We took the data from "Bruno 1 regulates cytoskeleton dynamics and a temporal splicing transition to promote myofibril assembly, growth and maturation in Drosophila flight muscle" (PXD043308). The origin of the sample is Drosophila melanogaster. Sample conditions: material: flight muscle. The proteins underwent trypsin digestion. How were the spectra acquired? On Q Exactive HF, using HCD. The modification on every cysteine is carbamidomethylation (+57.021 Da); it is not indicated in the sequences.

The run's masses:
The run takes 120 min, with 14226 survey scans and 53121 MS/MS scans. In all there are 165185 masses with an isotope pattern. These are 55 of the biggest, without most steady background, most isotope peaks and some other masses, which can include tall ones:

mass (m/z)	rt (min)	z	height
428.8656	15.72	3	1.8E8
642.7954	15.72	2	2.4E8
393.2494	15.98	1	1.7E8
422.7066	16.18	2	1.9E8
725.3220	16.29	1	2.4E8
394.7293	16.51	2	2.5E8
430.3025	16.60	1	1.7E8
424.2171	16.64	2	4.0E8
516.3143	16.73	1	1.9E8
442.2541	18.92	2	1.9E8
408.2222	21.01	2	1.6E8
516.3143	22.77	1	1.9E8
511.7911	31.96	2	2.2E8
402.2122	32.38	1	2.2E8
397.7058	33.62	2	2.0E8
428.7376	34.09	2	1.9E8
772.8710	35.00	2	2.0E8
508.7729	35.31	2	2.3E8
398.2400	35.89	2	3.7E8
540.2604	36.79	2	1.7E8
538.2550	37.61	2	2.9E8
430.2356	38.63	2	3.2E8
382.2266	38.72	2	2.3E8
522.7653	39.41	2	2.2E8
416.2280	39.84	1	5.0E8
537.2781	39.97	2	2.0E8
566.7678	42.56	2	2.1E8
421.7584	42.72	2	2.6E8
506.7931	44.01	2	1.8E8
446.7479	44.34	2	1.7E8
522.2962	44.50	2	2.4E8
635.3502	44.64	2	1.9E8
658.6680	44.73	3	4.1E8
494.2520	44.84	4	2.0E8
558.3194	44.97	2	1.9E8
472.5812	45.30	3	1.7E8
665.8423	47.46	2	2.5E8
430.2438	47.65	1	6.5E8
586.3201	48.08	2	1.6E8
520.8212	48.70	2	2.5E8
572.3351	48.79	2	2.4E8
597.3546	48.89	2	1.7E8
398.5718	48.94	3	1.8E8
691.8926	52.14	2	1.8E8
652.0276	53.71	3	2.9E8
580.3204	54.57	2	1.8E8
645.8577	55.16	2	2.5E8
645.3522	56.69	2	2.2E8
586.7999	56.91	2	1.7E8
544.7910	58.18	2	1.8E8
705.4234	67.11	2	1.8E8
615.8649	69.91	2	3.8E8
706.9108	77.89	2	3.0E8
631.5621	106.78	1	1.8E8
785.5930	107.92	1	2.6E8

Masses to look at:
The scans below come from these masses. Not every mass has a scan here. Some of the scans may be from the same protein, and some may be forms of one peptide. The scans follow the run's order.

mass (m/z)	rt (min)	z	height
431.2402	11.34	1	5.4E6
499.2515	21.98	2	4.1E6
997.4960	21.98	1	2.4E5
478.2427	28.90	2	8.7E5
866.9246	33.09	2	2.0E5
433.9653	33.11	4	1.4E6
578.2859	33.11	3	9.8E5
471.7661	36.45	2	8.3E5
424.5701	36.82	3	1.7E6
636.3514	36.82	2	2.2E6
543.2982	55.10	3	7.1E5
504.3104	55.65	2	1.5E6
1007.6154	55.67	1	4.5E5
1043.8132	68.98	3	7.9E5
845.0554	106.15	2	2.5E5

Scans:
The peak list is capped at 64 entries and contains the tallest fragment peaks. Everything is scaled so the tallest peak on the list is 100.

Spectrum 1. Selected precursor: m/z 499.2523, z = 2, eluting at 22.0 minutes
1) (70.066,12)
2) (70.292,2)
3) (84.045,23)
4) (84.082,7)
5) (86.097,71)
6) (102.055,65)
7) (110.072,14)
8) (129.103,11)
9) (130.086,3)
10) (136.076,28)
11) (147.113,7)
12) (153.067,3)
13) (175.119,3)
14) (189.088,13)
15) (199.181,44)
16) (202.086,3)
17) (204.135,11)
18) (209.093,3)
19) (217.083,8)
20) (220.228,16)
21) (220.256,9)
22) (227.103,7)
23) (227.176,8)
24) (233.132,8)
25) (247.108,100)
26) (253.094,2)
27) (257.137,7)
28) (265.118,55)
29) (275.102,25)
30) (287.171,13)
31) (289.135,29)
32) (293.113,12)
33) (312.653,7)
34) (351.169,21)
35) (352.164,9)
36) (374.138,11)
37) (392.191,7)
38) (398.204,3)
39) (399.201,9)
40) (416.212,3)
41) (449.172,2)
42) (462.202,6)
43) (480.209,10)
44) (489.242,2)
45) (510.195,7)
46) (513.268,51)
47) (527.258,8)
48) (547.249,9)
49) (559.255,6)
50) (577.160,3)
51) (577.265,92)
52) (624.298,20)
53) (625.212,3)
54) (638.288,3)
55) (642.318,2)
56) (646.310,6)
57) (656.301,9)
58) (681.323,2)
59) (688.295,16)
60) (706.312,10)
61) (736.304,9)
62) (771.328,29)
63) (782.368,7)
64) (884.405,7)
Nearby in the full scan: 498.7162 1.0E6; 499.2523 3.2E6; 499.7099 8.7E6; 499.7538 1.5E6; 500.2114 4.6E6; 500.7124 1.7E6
Peak assignments: [(147.113, "y1 +K"), (399.201, "y3 +HD"), (527.258, "y5 +GA"), (656.301, "y6 +E"), (771.328, "y7 +D"), (884.405, "y8 +L"), (227.176, "b2 +LL"), (129.103, "y1-H2O"), (130.086, "y1-NH3"), (638.288, "y6-H2O"), (199.181, "a2"), (84.045, "immonium E-H2O"), (84.082, "immonium K-NH3"), (86.097, "immonium L/I"), (102.055, "immonium E"), (110.072, "immonium H")]
First choice: LLDEGAHDK
Assignment confidence: confident, 99%
Alternative assignments: n/a
Protein: IP03739p (Q4QPS4)

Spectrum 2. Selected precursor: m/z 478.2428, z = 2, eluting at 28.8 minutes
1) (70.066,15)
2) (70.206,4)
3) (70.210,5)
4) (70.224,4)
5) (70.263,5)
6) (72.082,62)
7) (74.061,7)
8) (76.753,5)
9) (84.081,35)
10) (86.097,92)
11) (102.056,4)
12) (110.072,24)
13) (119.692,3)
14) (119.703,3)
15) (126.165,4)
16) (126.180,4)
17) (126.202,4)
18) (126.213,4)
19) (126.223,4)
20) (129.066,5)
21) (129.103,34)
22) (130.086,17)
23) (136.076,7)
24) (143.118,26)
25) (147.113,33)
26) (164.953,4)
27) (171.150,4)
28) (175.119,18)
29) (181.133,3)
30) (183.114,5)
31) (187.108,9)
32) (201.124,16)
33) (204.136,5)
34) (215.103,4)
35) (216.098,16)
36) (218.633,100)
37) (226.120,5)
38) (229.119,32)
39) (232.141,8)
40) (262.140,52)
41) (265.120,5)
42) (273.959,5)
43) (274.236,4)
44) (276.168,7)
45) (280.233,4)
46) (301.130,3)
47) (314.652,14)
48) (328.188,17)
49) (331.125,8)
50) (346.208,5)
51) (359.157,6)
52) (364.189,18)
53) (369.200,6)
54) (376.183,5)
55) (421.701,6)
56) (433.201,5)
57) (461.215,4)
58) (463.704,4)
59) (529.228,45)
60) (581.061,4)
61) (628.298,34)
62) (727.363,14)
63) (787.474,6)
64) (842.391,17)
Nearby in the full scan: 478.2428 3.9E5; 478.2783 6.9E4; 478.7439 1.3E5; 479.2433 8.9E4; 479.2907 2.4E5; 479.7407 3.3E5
Peak assignments: [(175.119, "y1 +R"), (232.141, "y2 +G"), (369.200, "y3 +H"), (529.228, "y4 +C"), (265.120, "y4++"), (628.298, "y5 +V"), (314.652, "y5++"), (727.363, "y6 +V"), (364.189, "y6++"), (842.391, "y7 +D"), (421.701, "y7++"), (229.119, "b2 +ID"), (328.188, "b3 +V"), (201.124, "a2"), (187.108, "int(DV-CO)"), (215.103, "int(DV)"), (72.082, "immonium V"), (86.097, "immonium L/I"), (110.072, "immonium H")]
First choice: IDVVCHGR
Assignment confidence: confident, 99%
Alternative assignments: n/a
Protein: ethanolamine-phosphate cytidylyltransferase (Pect, Q9VK25)

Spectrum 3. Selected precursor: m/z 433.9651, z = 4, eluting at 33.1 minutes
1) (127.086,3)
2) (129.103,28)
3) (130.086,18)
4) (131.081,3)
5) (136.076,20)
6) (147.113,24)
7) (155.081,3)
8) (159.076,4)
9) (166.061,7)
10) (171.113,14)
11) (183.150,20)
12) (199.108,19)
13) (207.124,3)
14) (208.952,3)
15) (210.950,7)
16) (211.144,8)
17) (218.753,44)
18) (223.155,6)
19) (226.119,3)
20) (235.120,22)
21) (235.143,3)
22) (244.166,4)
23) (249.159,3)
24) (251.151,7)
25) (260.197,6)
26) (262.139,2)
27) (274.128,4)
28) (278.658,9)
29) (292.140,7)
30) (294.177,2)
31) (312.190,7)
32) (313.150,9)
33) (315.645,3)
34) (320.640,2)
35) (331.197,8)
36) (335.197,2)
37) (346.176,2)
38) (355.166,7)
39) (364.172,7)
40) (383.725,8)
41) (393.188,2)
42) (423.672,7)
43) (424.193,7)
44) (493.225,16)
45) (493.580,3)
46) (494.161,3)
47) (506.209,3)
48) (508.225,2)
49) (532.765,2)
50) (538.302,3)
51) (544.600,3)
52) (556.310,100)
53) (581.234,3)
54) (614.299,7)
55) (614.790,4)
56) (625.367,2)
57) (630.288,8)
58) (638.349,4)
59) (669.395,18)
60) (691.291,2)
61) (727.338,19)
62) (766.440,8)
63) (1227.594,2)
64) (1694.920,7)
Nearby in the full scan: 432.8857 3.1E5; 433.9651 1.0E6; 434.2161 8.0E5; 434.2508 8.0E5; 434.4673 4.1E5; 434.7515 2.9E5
Peak assignments: [(147.113, "y1 +K"), (262.139, "y2 +D"), (493.225, "y5 +GSS"), (630.288, "y6 +H"), (315.645, "y6++"), (727.338, "y7 +P"), (364.172, "y7++"), (532.765, "y10++ +SIH"), (1227.594, "y11 +Y"), (614.299, "y11++"), (544.600, "y15+++"), (159.076, "b2 +TG"), (393.188, "b4 +PH"), (129.103, "y1-H2O"), (130.086, "y1-NH3"), (355.166, "y7-H2O++"), (424.193, "y8-NH3++"), (131.081, "a2"), (292.140, "int(GPH)"), (581.234, "int(PHGSSD)"), (136.076, "immonium Y")]
First choice: TGPHIYSIHPHGSSDK
Assignment confidence: confident, 99%
Alternative assignments: n/a
Protein: Proteasome subunit beta (Prosbeta2, O17312)
Probably co-isolated: TPIPQSPK, 2+, precursor 434.25. Ions: b2 199.108, y2 244.166, b3 312.190, y3 331.197, y5 556.310, y6 669.395

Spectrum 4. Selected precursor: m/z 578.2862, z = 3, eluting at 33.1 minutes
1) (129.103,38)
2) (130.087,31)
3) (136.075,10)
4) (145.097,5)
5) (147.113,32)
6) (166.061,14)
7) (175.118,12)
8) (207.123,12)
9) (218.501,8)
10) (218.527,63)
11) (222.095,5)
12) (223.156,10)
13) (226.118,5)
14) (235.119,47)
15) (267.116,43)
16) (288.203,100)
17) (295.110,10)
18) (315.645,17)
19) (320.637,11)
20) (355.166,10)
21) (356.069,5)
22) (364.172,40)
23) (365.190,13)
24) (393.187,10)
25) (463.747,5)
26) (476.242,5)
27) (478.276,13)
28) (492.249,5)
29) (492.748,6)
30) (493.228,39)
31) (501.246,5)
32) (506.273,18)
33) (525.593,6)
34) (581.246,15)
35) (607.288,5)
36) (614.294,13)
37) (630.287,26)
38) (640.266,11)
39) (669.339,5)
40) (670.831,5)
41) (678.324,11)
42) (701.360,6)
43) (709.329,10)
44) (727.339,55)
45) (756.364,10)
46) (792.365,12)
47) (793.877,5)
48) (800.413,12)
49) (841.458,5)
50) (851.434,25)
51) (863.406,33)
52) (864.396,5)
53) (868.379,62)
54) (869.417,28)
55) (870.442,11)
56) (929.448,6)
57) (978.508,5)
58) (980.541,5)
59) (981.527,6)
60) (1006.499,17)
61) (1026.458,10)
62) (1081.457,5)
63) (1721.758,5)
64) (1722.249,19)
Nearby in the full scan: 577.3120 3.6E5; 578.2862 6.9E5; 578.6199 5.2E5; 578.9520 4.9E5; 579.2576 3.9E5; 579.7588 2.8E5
The same neutral mass as scan 3, at another charge and at about the same time. The peaks in common include scan 3's b4, y1, y5, y6, y6++, y7, y7++ and y11++.
Peak assignments: [(147.113, "y1 +K"), (493.228, "y5"), (630.287, "y6 +H"), (315.645, "y6++"), (727.339, "y7 +P"), (364.172, "y7++"), (864.396, "y8 +H"), (614.294, "y11++ +YSI"), (670.831, "y12++ +I"), (525.593, "y14+++ +PH"), (393.187, "b4"), (506.273, "b5 +I"), (669.339, "b6 +Y"), (756.364, "b7 +S"), (1006.499, "b9 +IH"), (793.877, "b15++"), (129.103, "y1-H2O"), (130.087, "y1-NH3"), (709.329, "y7-H2O"), (355.166, "y7-H2O++"), (851.434, "b8-H2O"), (365.190, "a4"), (478.276, "a5"), (501.246, "int(HIYS)"), (136.075, "immonium Y")]
First choice: TGPHIYSIHPHGSSDK
Assignment confidence: confident, 99%
Alternative assignments: n/a
Protein: Proteasome subunit beta (Prosbeta2, O17312)

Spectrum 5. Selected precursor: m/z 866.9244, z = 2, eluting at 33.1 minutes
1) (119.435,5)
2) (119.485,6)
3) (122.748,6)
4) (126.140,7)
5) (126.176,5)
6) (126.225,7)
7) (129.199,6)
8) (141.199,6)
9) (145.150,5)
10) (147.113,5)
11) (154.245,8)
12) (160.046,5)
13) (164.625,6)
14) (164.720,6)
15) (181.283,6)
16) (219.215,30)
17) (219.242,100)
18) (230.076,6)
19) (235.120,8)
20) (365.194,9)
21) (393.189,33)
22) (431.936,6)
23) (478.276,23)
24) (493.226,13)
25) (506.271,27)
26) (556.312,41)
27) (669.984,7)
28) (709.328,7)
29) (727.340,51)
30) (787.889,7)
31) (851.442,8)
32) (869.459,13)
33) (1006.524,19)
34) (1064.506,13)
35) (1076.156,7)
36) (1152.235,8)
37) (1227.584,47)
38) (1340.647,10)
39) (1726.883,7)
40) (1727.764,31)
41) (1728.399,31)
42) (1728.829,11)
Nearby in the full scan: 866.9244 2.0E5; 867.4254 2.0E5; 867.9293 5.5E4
Same neutral mass as scan 4, in a different charge state and at about the same time. Shared peaks include scan 4's b4, b5, y1, y5 and y7.
Peak assignments: [(147.113, "y1 +K"), (493.226, "y5"), (727.340, "y7 +PH"), (1064.506, "y10 +SIH"), (1227.584, "y11 +Y"), (1340.647, "y12 +I"), (787.889, "y14++ +PH"), (393.189, "b4"), (506.271, "b5 +I"), (869.459, "b8 +YSI"), (1006.524, "b9 +H"), (709.328, "y7-H2O"), (851.442, "b8-H2O"), (365.194, "a4"), (478.276, "a5")]
First choice: TGPHIYSIHPHGSSDK
Assignment confidence: confident, 99%
Alternative assignments: n/a
Protein: Proteasome subunit beta (Prosbeta2, O17312)

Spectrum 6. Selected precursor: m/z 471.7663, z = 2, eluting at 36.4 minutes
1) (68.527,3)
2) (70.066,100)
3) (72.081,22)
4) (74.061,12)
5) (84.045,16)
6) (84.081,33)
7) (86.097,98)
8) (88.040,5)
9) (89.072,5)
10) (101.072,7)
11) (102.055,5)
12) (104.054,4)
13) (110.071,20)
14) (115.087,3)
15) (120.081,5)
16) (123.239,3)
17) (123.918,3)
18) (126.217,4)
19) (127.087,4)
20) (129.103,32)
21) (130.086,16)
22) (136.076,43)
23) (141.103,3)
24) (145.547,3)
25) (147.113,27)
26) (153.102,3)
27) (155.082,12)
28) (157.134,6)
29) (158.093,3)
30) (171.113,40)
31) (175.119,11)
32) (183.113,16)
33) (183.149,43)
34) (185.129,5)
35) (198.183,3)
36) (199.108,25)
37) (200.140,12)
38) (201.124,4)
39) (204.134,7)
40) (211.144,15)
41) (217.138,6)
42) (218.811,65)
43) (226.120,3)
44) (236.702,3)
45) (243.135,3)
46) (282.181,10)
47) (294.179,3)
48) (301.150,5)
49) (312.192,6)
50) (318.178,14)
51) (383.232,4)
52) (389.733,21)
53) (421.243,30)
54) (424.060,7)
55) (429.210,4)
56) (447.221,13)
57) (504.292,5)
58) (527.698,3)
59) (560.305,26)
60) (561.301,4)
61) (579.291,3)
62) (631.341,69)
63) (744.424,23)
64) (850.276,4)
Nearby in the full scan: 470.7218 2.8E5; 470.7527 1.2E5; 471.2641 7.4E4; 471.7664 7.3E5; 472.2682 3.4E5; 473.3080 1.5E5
Peak assignments: [(147.113, "y1 +K"), (204.134, "y2 +G"), (318.178, "y3 +N"), (447.221, "y4 +E"), (560.305, "y5 +L"), (631.341, "y6 +A"), (744.424, "y7 +I"), (421.243, "y8++ +P"), (199.108, "b2 +TP"), (312.192, "b3 +I"), (383.232, "b4 +A"), (129.103, "y1-H2O"), (130.086, "y1-NH3"), (301.150, "y3-NH3"), (429.210, "y4-H2O"), (294.179, "b3-H2O"), (74.061, "a1"), (171.113, "a2"), (157.134, "int(IA-CO)"), (183.149, "int(PI-CO)"), (185.129, "int(IA)"), (211.144, "int(PI)"), (243.135, "int(LE)"), (282.181, "int(PIA)"), (70.066, "immonium P"), (84.045, "immonium E-H2O"), (84.081, "immonium K-NH3"), (86.097, "immonium L/I"), (102.055, "immonium E")]
First choice: TPIALENGK
Assignment confidence: confident, 99%
Alternative assignments: n/a
Protein: ethanolamine-phosphate cytidylyltransferase (Pect, Q9VK25)

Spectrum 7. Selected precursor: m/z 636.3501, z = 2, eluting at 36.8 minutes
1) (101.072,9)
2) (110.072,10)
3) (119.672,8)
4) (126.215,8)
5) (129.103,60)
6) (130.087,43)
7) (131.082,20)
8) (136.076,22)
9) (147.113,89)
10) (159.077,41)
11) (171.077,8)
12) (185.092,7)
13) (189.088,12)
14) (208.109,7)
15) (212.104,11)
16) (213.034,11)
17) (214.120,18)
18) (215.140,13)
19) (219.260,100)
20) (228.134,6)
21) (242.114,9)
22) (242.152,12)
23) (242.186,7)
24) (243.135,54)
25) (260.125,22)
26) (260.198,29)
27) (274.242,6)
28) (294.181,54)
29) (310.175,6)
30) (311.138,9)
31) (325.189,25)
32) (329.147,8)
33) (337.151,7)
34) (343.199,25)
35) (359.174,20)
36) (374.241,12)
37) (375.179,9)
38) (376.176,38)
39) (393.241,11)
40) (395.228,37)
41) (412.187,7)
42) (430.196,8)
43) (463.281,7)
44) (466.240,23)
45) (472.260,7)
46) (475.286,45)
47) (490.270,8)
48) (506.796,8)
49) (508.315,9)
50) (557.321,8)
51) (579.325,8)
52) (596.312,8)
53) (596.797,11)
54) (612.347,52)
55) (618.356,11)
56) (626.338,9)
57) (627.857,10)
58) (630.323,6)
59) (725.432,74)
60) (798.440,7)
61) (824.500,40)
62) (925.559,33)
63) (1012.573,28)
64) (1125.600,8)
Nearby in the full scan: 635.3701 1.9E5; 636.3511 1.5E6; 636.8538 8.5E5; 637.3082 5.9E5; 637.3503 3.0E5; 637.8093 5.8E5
Peak assignments: [(147.113, "y1 +K"), (260.198, "y2 +I"), (374.241, "y3 +N"), (475.286, "y4 +T"), (612.347, "y5 +H"), (725.432, "y6 +L"), (824.500, "y7 +V"), (463.281, "y8++ +T"), (1012.573, "y9 +S"), (506.796, "y9++"), (557.321, "y10++ +T"), (159.077, "b2 +TG"), (260.125, "b3 +T"), (1125.600, "b11"), (129.103, "y1-H2O"), (130.087, "y1-NH3"), (242.186, "y2-H2O"), (242.114, "b3-H2O"), (329.147, "b4-H2O"), (430.196, "b5-H2O"), (131.082, "a2"), (171.077, "int(TS-H2O)"), (189.088, "int(TS)"), (228.134, "int(NI)"), (466.240, "int(LHTN)"), (110.072, "immonium H")]
First choice: TGTSTVLHTNIK
Assignment confidence: confident, 99%
Alternative assignments: n/a
Protein: Proteasome subunit beta (Prosbeta2, O17312)

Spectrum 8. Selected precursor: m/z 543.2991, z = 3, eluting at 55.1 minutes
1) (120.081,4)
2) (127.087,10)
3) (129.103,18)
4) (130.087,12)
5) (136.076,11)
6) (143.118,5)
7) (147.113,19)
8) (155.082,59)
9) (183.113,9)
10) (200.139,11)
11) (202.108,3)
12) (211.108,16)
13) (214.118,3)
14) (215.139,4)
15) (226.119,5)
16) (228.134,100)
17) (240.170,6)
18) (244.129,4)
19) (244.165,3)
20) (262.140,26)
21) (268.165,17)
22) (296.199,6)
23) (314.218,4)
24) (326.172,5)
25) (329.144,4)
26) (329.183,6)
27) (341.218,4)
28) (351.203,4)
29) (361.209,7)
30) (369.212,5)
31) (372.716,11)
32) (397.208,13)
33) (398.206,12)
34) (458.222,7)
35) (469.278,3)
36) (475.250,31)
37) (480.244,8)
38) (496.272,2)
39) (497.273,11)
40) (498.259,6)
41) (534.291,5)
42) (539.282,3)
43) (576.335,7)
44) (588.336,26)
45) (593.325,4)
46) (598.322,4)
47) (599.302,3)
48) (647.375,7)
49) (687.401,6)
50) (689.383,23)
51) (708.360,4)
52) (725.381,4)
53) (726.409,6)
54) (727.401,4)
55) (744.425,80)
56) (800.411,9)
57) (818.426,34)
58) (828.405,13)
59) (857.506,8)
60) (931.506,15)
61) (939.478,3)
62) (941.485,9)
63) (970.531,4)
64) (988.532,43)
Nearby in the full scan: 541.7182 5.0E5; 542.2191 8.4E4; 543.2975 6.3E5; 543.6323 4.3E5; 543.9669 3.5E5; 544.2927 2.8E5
Peak assignments: [(147.113, "y1 +K"), (262.140, "y2 +D"), (361.209, "y3 +V"), (475.250, "y5 +GG"), (588.336, "y6 +L"), (687.401, "y7 +V"), (599.302, "b5"), (828.405, "b8 +SAA"), (941.485, "b9 +L"), (129.103, "y1-H2O"), (130.087, "y1-NH3"), (244.129, "y2-H2O"), (458.222, "y5-NH3"), (800.411, "a8"), (214.118, "int(GGV)"), (228.134, "int(LGG)"), (329.144, "int(GGVD)"), (136.076, "immonium Y")]
First choice: YQGHISAALVLGGVDK
Assignment confidence: confident, 99%
Alternative assignments: n/a
Protein: Proteasome subunit beta (Prosbeta2, O17312)

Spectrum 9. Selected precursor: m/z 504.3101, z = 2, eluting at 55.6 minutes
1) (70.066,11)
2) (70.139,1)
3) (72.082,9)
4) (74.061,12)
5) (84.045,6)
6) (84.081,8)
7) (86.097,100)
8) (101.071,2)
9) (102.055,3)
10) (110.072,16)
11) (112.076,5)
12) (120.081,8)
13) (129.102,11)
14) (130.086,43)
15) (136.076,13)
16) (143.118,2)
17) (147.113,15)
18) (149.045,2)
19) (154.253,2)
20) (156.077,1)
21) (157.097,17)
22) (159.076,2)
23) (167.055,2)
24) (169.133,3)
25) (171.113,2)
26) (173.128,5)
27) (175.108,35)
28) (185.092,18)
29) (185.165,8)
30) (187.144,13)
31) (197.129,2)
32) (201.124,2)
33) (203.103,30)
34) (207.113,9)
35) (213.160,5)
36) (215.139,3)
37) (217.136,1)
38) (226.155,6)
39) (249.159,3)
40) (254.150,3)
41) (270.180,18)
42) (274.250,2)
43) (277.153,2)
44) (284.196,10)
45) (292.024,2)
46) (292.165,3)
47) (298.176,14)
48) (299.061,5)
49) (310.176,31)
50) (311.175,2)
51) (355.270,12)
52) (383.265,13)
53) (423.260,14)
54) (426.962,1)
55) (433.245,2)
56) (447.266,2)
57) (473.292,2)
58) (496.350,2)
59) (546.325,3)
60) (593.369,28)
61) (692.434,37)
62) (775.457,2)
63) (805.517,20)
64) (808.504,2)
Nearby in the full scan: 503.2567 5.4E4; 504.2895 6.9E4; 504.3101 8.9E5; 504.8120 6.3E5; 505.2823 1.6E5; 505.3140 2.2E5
Peak assignments: [(147.113, "y1 +K"), (310.176, "y2 +Y"), (423.260, "y3 +I"), (593.369, "y5 +GI"), (692.434, "y6 +V"), (805.517, "y7 +I"), (203.103, "b2 +TT"), (129.102, "y1-H2O"), (130.086, "y1-NH3"), (292.165, "y2-H2O"), (185.092, "b2-H2O"), (298.176, "b3-H2O"), (74.061, "a1"), (175.108, "a2"), (143.118, "int(GI-CO)"), (157.097, "int(VG)"), (171.113, "int(GI)"), (185.165, "int(IV-CO)"), (187.144, "int(TI-CO)"), (197.129, "int(TI-H2O)"), (213.160, "int(IV)"), (215.139, "int(TI)"), (249.159, "int(IY-CO)"), (270.180, "int(IVG)"), (277.153, "int(IY)"), (284.196, "int(GII)"), (383.265, "int(IVGI)"), (72.082, "immonium V"), (84.081, "immonium K-NH3"), (86.097, "immonium L/I"), (136.076, "immonium Y")]
First choice: TTIVGIIYK
Assignment confidence: confident, 99%
Alternative assignments: n/a
Protein: Proteasome subunit beta (Prosbeta2, O17312)

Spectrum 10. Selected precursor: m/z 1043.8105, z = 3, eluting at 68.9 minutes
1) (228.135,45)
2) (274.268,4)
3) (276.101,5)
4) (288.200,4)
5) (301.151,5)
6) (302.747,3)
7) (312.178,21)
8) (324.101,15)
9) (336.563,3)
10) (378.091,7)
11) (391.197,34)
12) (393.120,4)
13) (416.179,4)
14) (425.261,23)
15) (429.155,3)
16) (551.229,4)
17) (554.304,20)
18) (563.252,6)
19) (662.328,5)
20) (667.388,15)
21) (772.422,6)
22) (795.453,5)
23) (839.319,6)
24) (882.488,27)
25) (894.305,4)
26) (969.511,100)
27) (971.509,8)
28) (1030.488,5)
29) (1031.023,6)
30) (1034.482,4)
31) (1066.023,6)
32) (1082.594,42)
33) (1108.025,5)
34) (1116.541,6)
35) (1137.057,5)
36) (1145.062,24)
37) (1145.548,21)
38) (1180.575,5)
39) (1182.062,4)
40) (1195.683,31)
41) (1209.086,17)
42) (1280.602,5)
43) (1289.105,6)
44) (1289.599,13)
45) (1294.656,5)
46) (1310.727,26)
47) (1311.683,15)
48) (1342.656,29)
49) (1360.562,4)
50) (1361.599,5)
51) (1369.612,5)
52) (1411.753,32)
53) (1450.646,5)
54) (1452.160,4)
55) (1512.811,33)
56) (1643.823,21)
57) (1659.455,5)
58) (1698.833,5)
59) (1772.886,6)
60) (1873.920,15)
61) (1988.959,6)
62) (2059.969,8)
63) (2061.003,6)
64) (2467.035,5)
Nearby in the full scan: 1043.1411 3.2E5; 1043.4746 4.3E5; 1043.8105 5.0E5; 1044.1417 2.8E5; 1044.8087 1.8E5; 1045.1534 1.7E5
Peak assignments: [(312.178, "y2 +HR"), (425.261, "y3 +L"), (554.304, "y4 +E"), (667.388, "y5 +L"), (795.453, "y6 +Q"), (882.488, "y7 +S"), (969.511, "y8 +S"), (1082.594, "y9 +I"), (1195.683, "y10 +L"), (1411.753, "y12 +TD"), (1512.811, "y13 +T"), (1643.823, "y14 +M"), (1772.886, "y15 +E"), (1873.920, "y16 +T"), (1988.959, "y17 +D"), (2059.969, "y18 +A"), (1030.488, "y18++"), (1066.023, "y19++ +A"), (1116.541, "y20++ +T"), (1145.062, "y21++ +G"), (1180.575, "y22++ +A"), (1209.086, "y23++ +G"), (1289.105, "y24++ +C"), (1450.646, "y26++ +YC"), (228.135, "b2 +NI"), (391.197, "b3 +Y"), (551.229, "b4 +C"), (839.319, "b7 +CGA"), (1108.025, "y20-NH3++"), (1280.602, "y24-NH3++"), (301.151, "int(AGTA)"), (324.101, "int(YC)"), (378.091, "int(CCG)"), (1289.599, "y24++ isotope")]
First choice: NIYCCGAGTAADTEMTTDLISSQLELHR as its M+2 isotope
Assignment confidence: confident, 99%
Alternative assignments: n/a
Protein: Proteasome subunit beta (Prosbeta2, O17312)

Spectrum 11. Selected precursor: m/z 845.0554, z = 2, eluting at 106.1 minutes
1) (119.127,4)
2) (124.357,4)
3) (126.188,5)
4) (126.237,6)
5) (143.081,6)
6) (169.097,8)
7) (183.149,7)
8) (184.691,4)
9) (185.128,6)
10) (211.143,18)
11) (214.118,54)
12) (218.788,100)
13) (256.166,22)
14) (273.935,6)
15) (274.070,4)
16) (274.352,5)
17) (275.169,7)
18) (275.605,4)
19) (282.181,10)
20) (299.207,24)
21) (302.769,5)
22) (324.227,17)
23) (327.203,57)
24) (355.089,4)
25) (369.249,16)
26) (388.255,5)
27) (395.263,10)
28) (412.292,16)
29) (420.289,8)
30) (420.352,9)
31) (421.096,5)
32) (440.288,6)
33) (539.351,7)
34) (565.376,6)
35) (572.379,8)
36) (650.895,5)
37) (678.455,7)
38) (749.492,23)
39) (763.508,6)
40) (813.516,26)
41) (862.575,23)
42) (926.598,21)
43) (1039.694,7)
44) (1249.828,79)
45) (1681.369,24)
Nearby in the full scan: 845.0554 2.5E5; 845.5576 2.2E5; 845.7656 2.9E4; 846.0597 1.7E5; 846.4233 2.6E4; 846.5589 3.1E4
Peak assignments: [(275.169, "y3 +AGK"), (388.255, "y4 +I"), (572.379, "y6 +AL"), (813.516, "y9 +GAI"), (926.598, "y10 +L"), (1039.694, "y11 +L"), (1249.828, "y13 +PL"), (143.081, "b2 +AA"), (214.118, "b3 +A"), (327.203, "b4 +L"), (440.288, "b5 +L"), (763.508, "b8 +PLL"), (299.207, "a4"), (412.292, "a5"), (183.149, "int(LP-CO)"), (185.128, "int(AL)"), (211.143, "int(LP)"), (256.166, "int(AAL)"), (324.227, "int(LLP)"), (369.249, "int(AALL)"), (395.263, "int(ALLP)")]
First choice: AAALLPLLLGAIALIAGK
Assignment confidence: confident, 99%
Alternative assignments: n/a
Protein: RE26656p (Osi7, Q5U185)

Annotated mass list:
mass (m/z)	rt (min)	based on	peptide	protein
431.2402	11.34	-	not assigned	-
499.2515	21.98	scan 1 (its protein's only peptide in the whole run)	LLDEGAHDK	IP03739p (Q4QPS4) (rests on one peptide)
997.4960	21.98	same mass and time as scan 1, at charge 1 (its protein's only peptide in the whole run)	LLDEGAHDK	IP03739p (Q4QPS4) (rests on one peptide)
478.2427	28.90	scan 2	IDVVCHGR	Pect
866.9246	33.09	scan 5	TGPHIYSIHPHGSSDK	Prosbeta2
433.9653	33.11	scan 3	TGPHIYSIHPHGSSDK	Prosbeta2
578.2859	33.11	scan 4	TGPHIYSIHPHGSSDK	Prosbeta2
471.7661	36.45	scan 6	TPIALENGK	Pect
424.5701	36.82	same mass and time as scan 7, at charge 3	TGTSTVLHTNIK	Prosbeta2
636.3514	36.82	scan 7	TGTSTVLHTNIK	Prosbeta2
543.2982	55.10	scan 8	YQGHISAALVLGGVDK	Prosbeta2
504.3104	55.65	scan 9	TTIVGIIYK	Prosbeta2
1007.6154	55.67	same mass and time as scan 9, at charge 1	TTIVGIIYK	Prosbeta2
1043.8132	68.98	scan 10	NIYCCGAGTAADTEMTTDLISSQLELHR as its M+2 isotope	Prosbeta2
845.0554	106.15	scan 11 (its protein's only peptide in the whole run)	AAALLPLLLGAIALIAGK	Osi7 (rests on one peptide)

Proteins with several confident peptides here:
- Scans 2 and 6: 2 peptides of ethanolamine-phosphate cytidylyltransferase (Pect, Q9VK25). These scans cover residues 311-327 of its 393 residues.
- Scans 3, 4, 5, 7, 8, 9 and 10: 5 peptides of Proteasome subunit beta (Prosbeta2, O17312). These scans cover residues 40-48, 79-106, 129-160 and 245-256 of its 272 residues.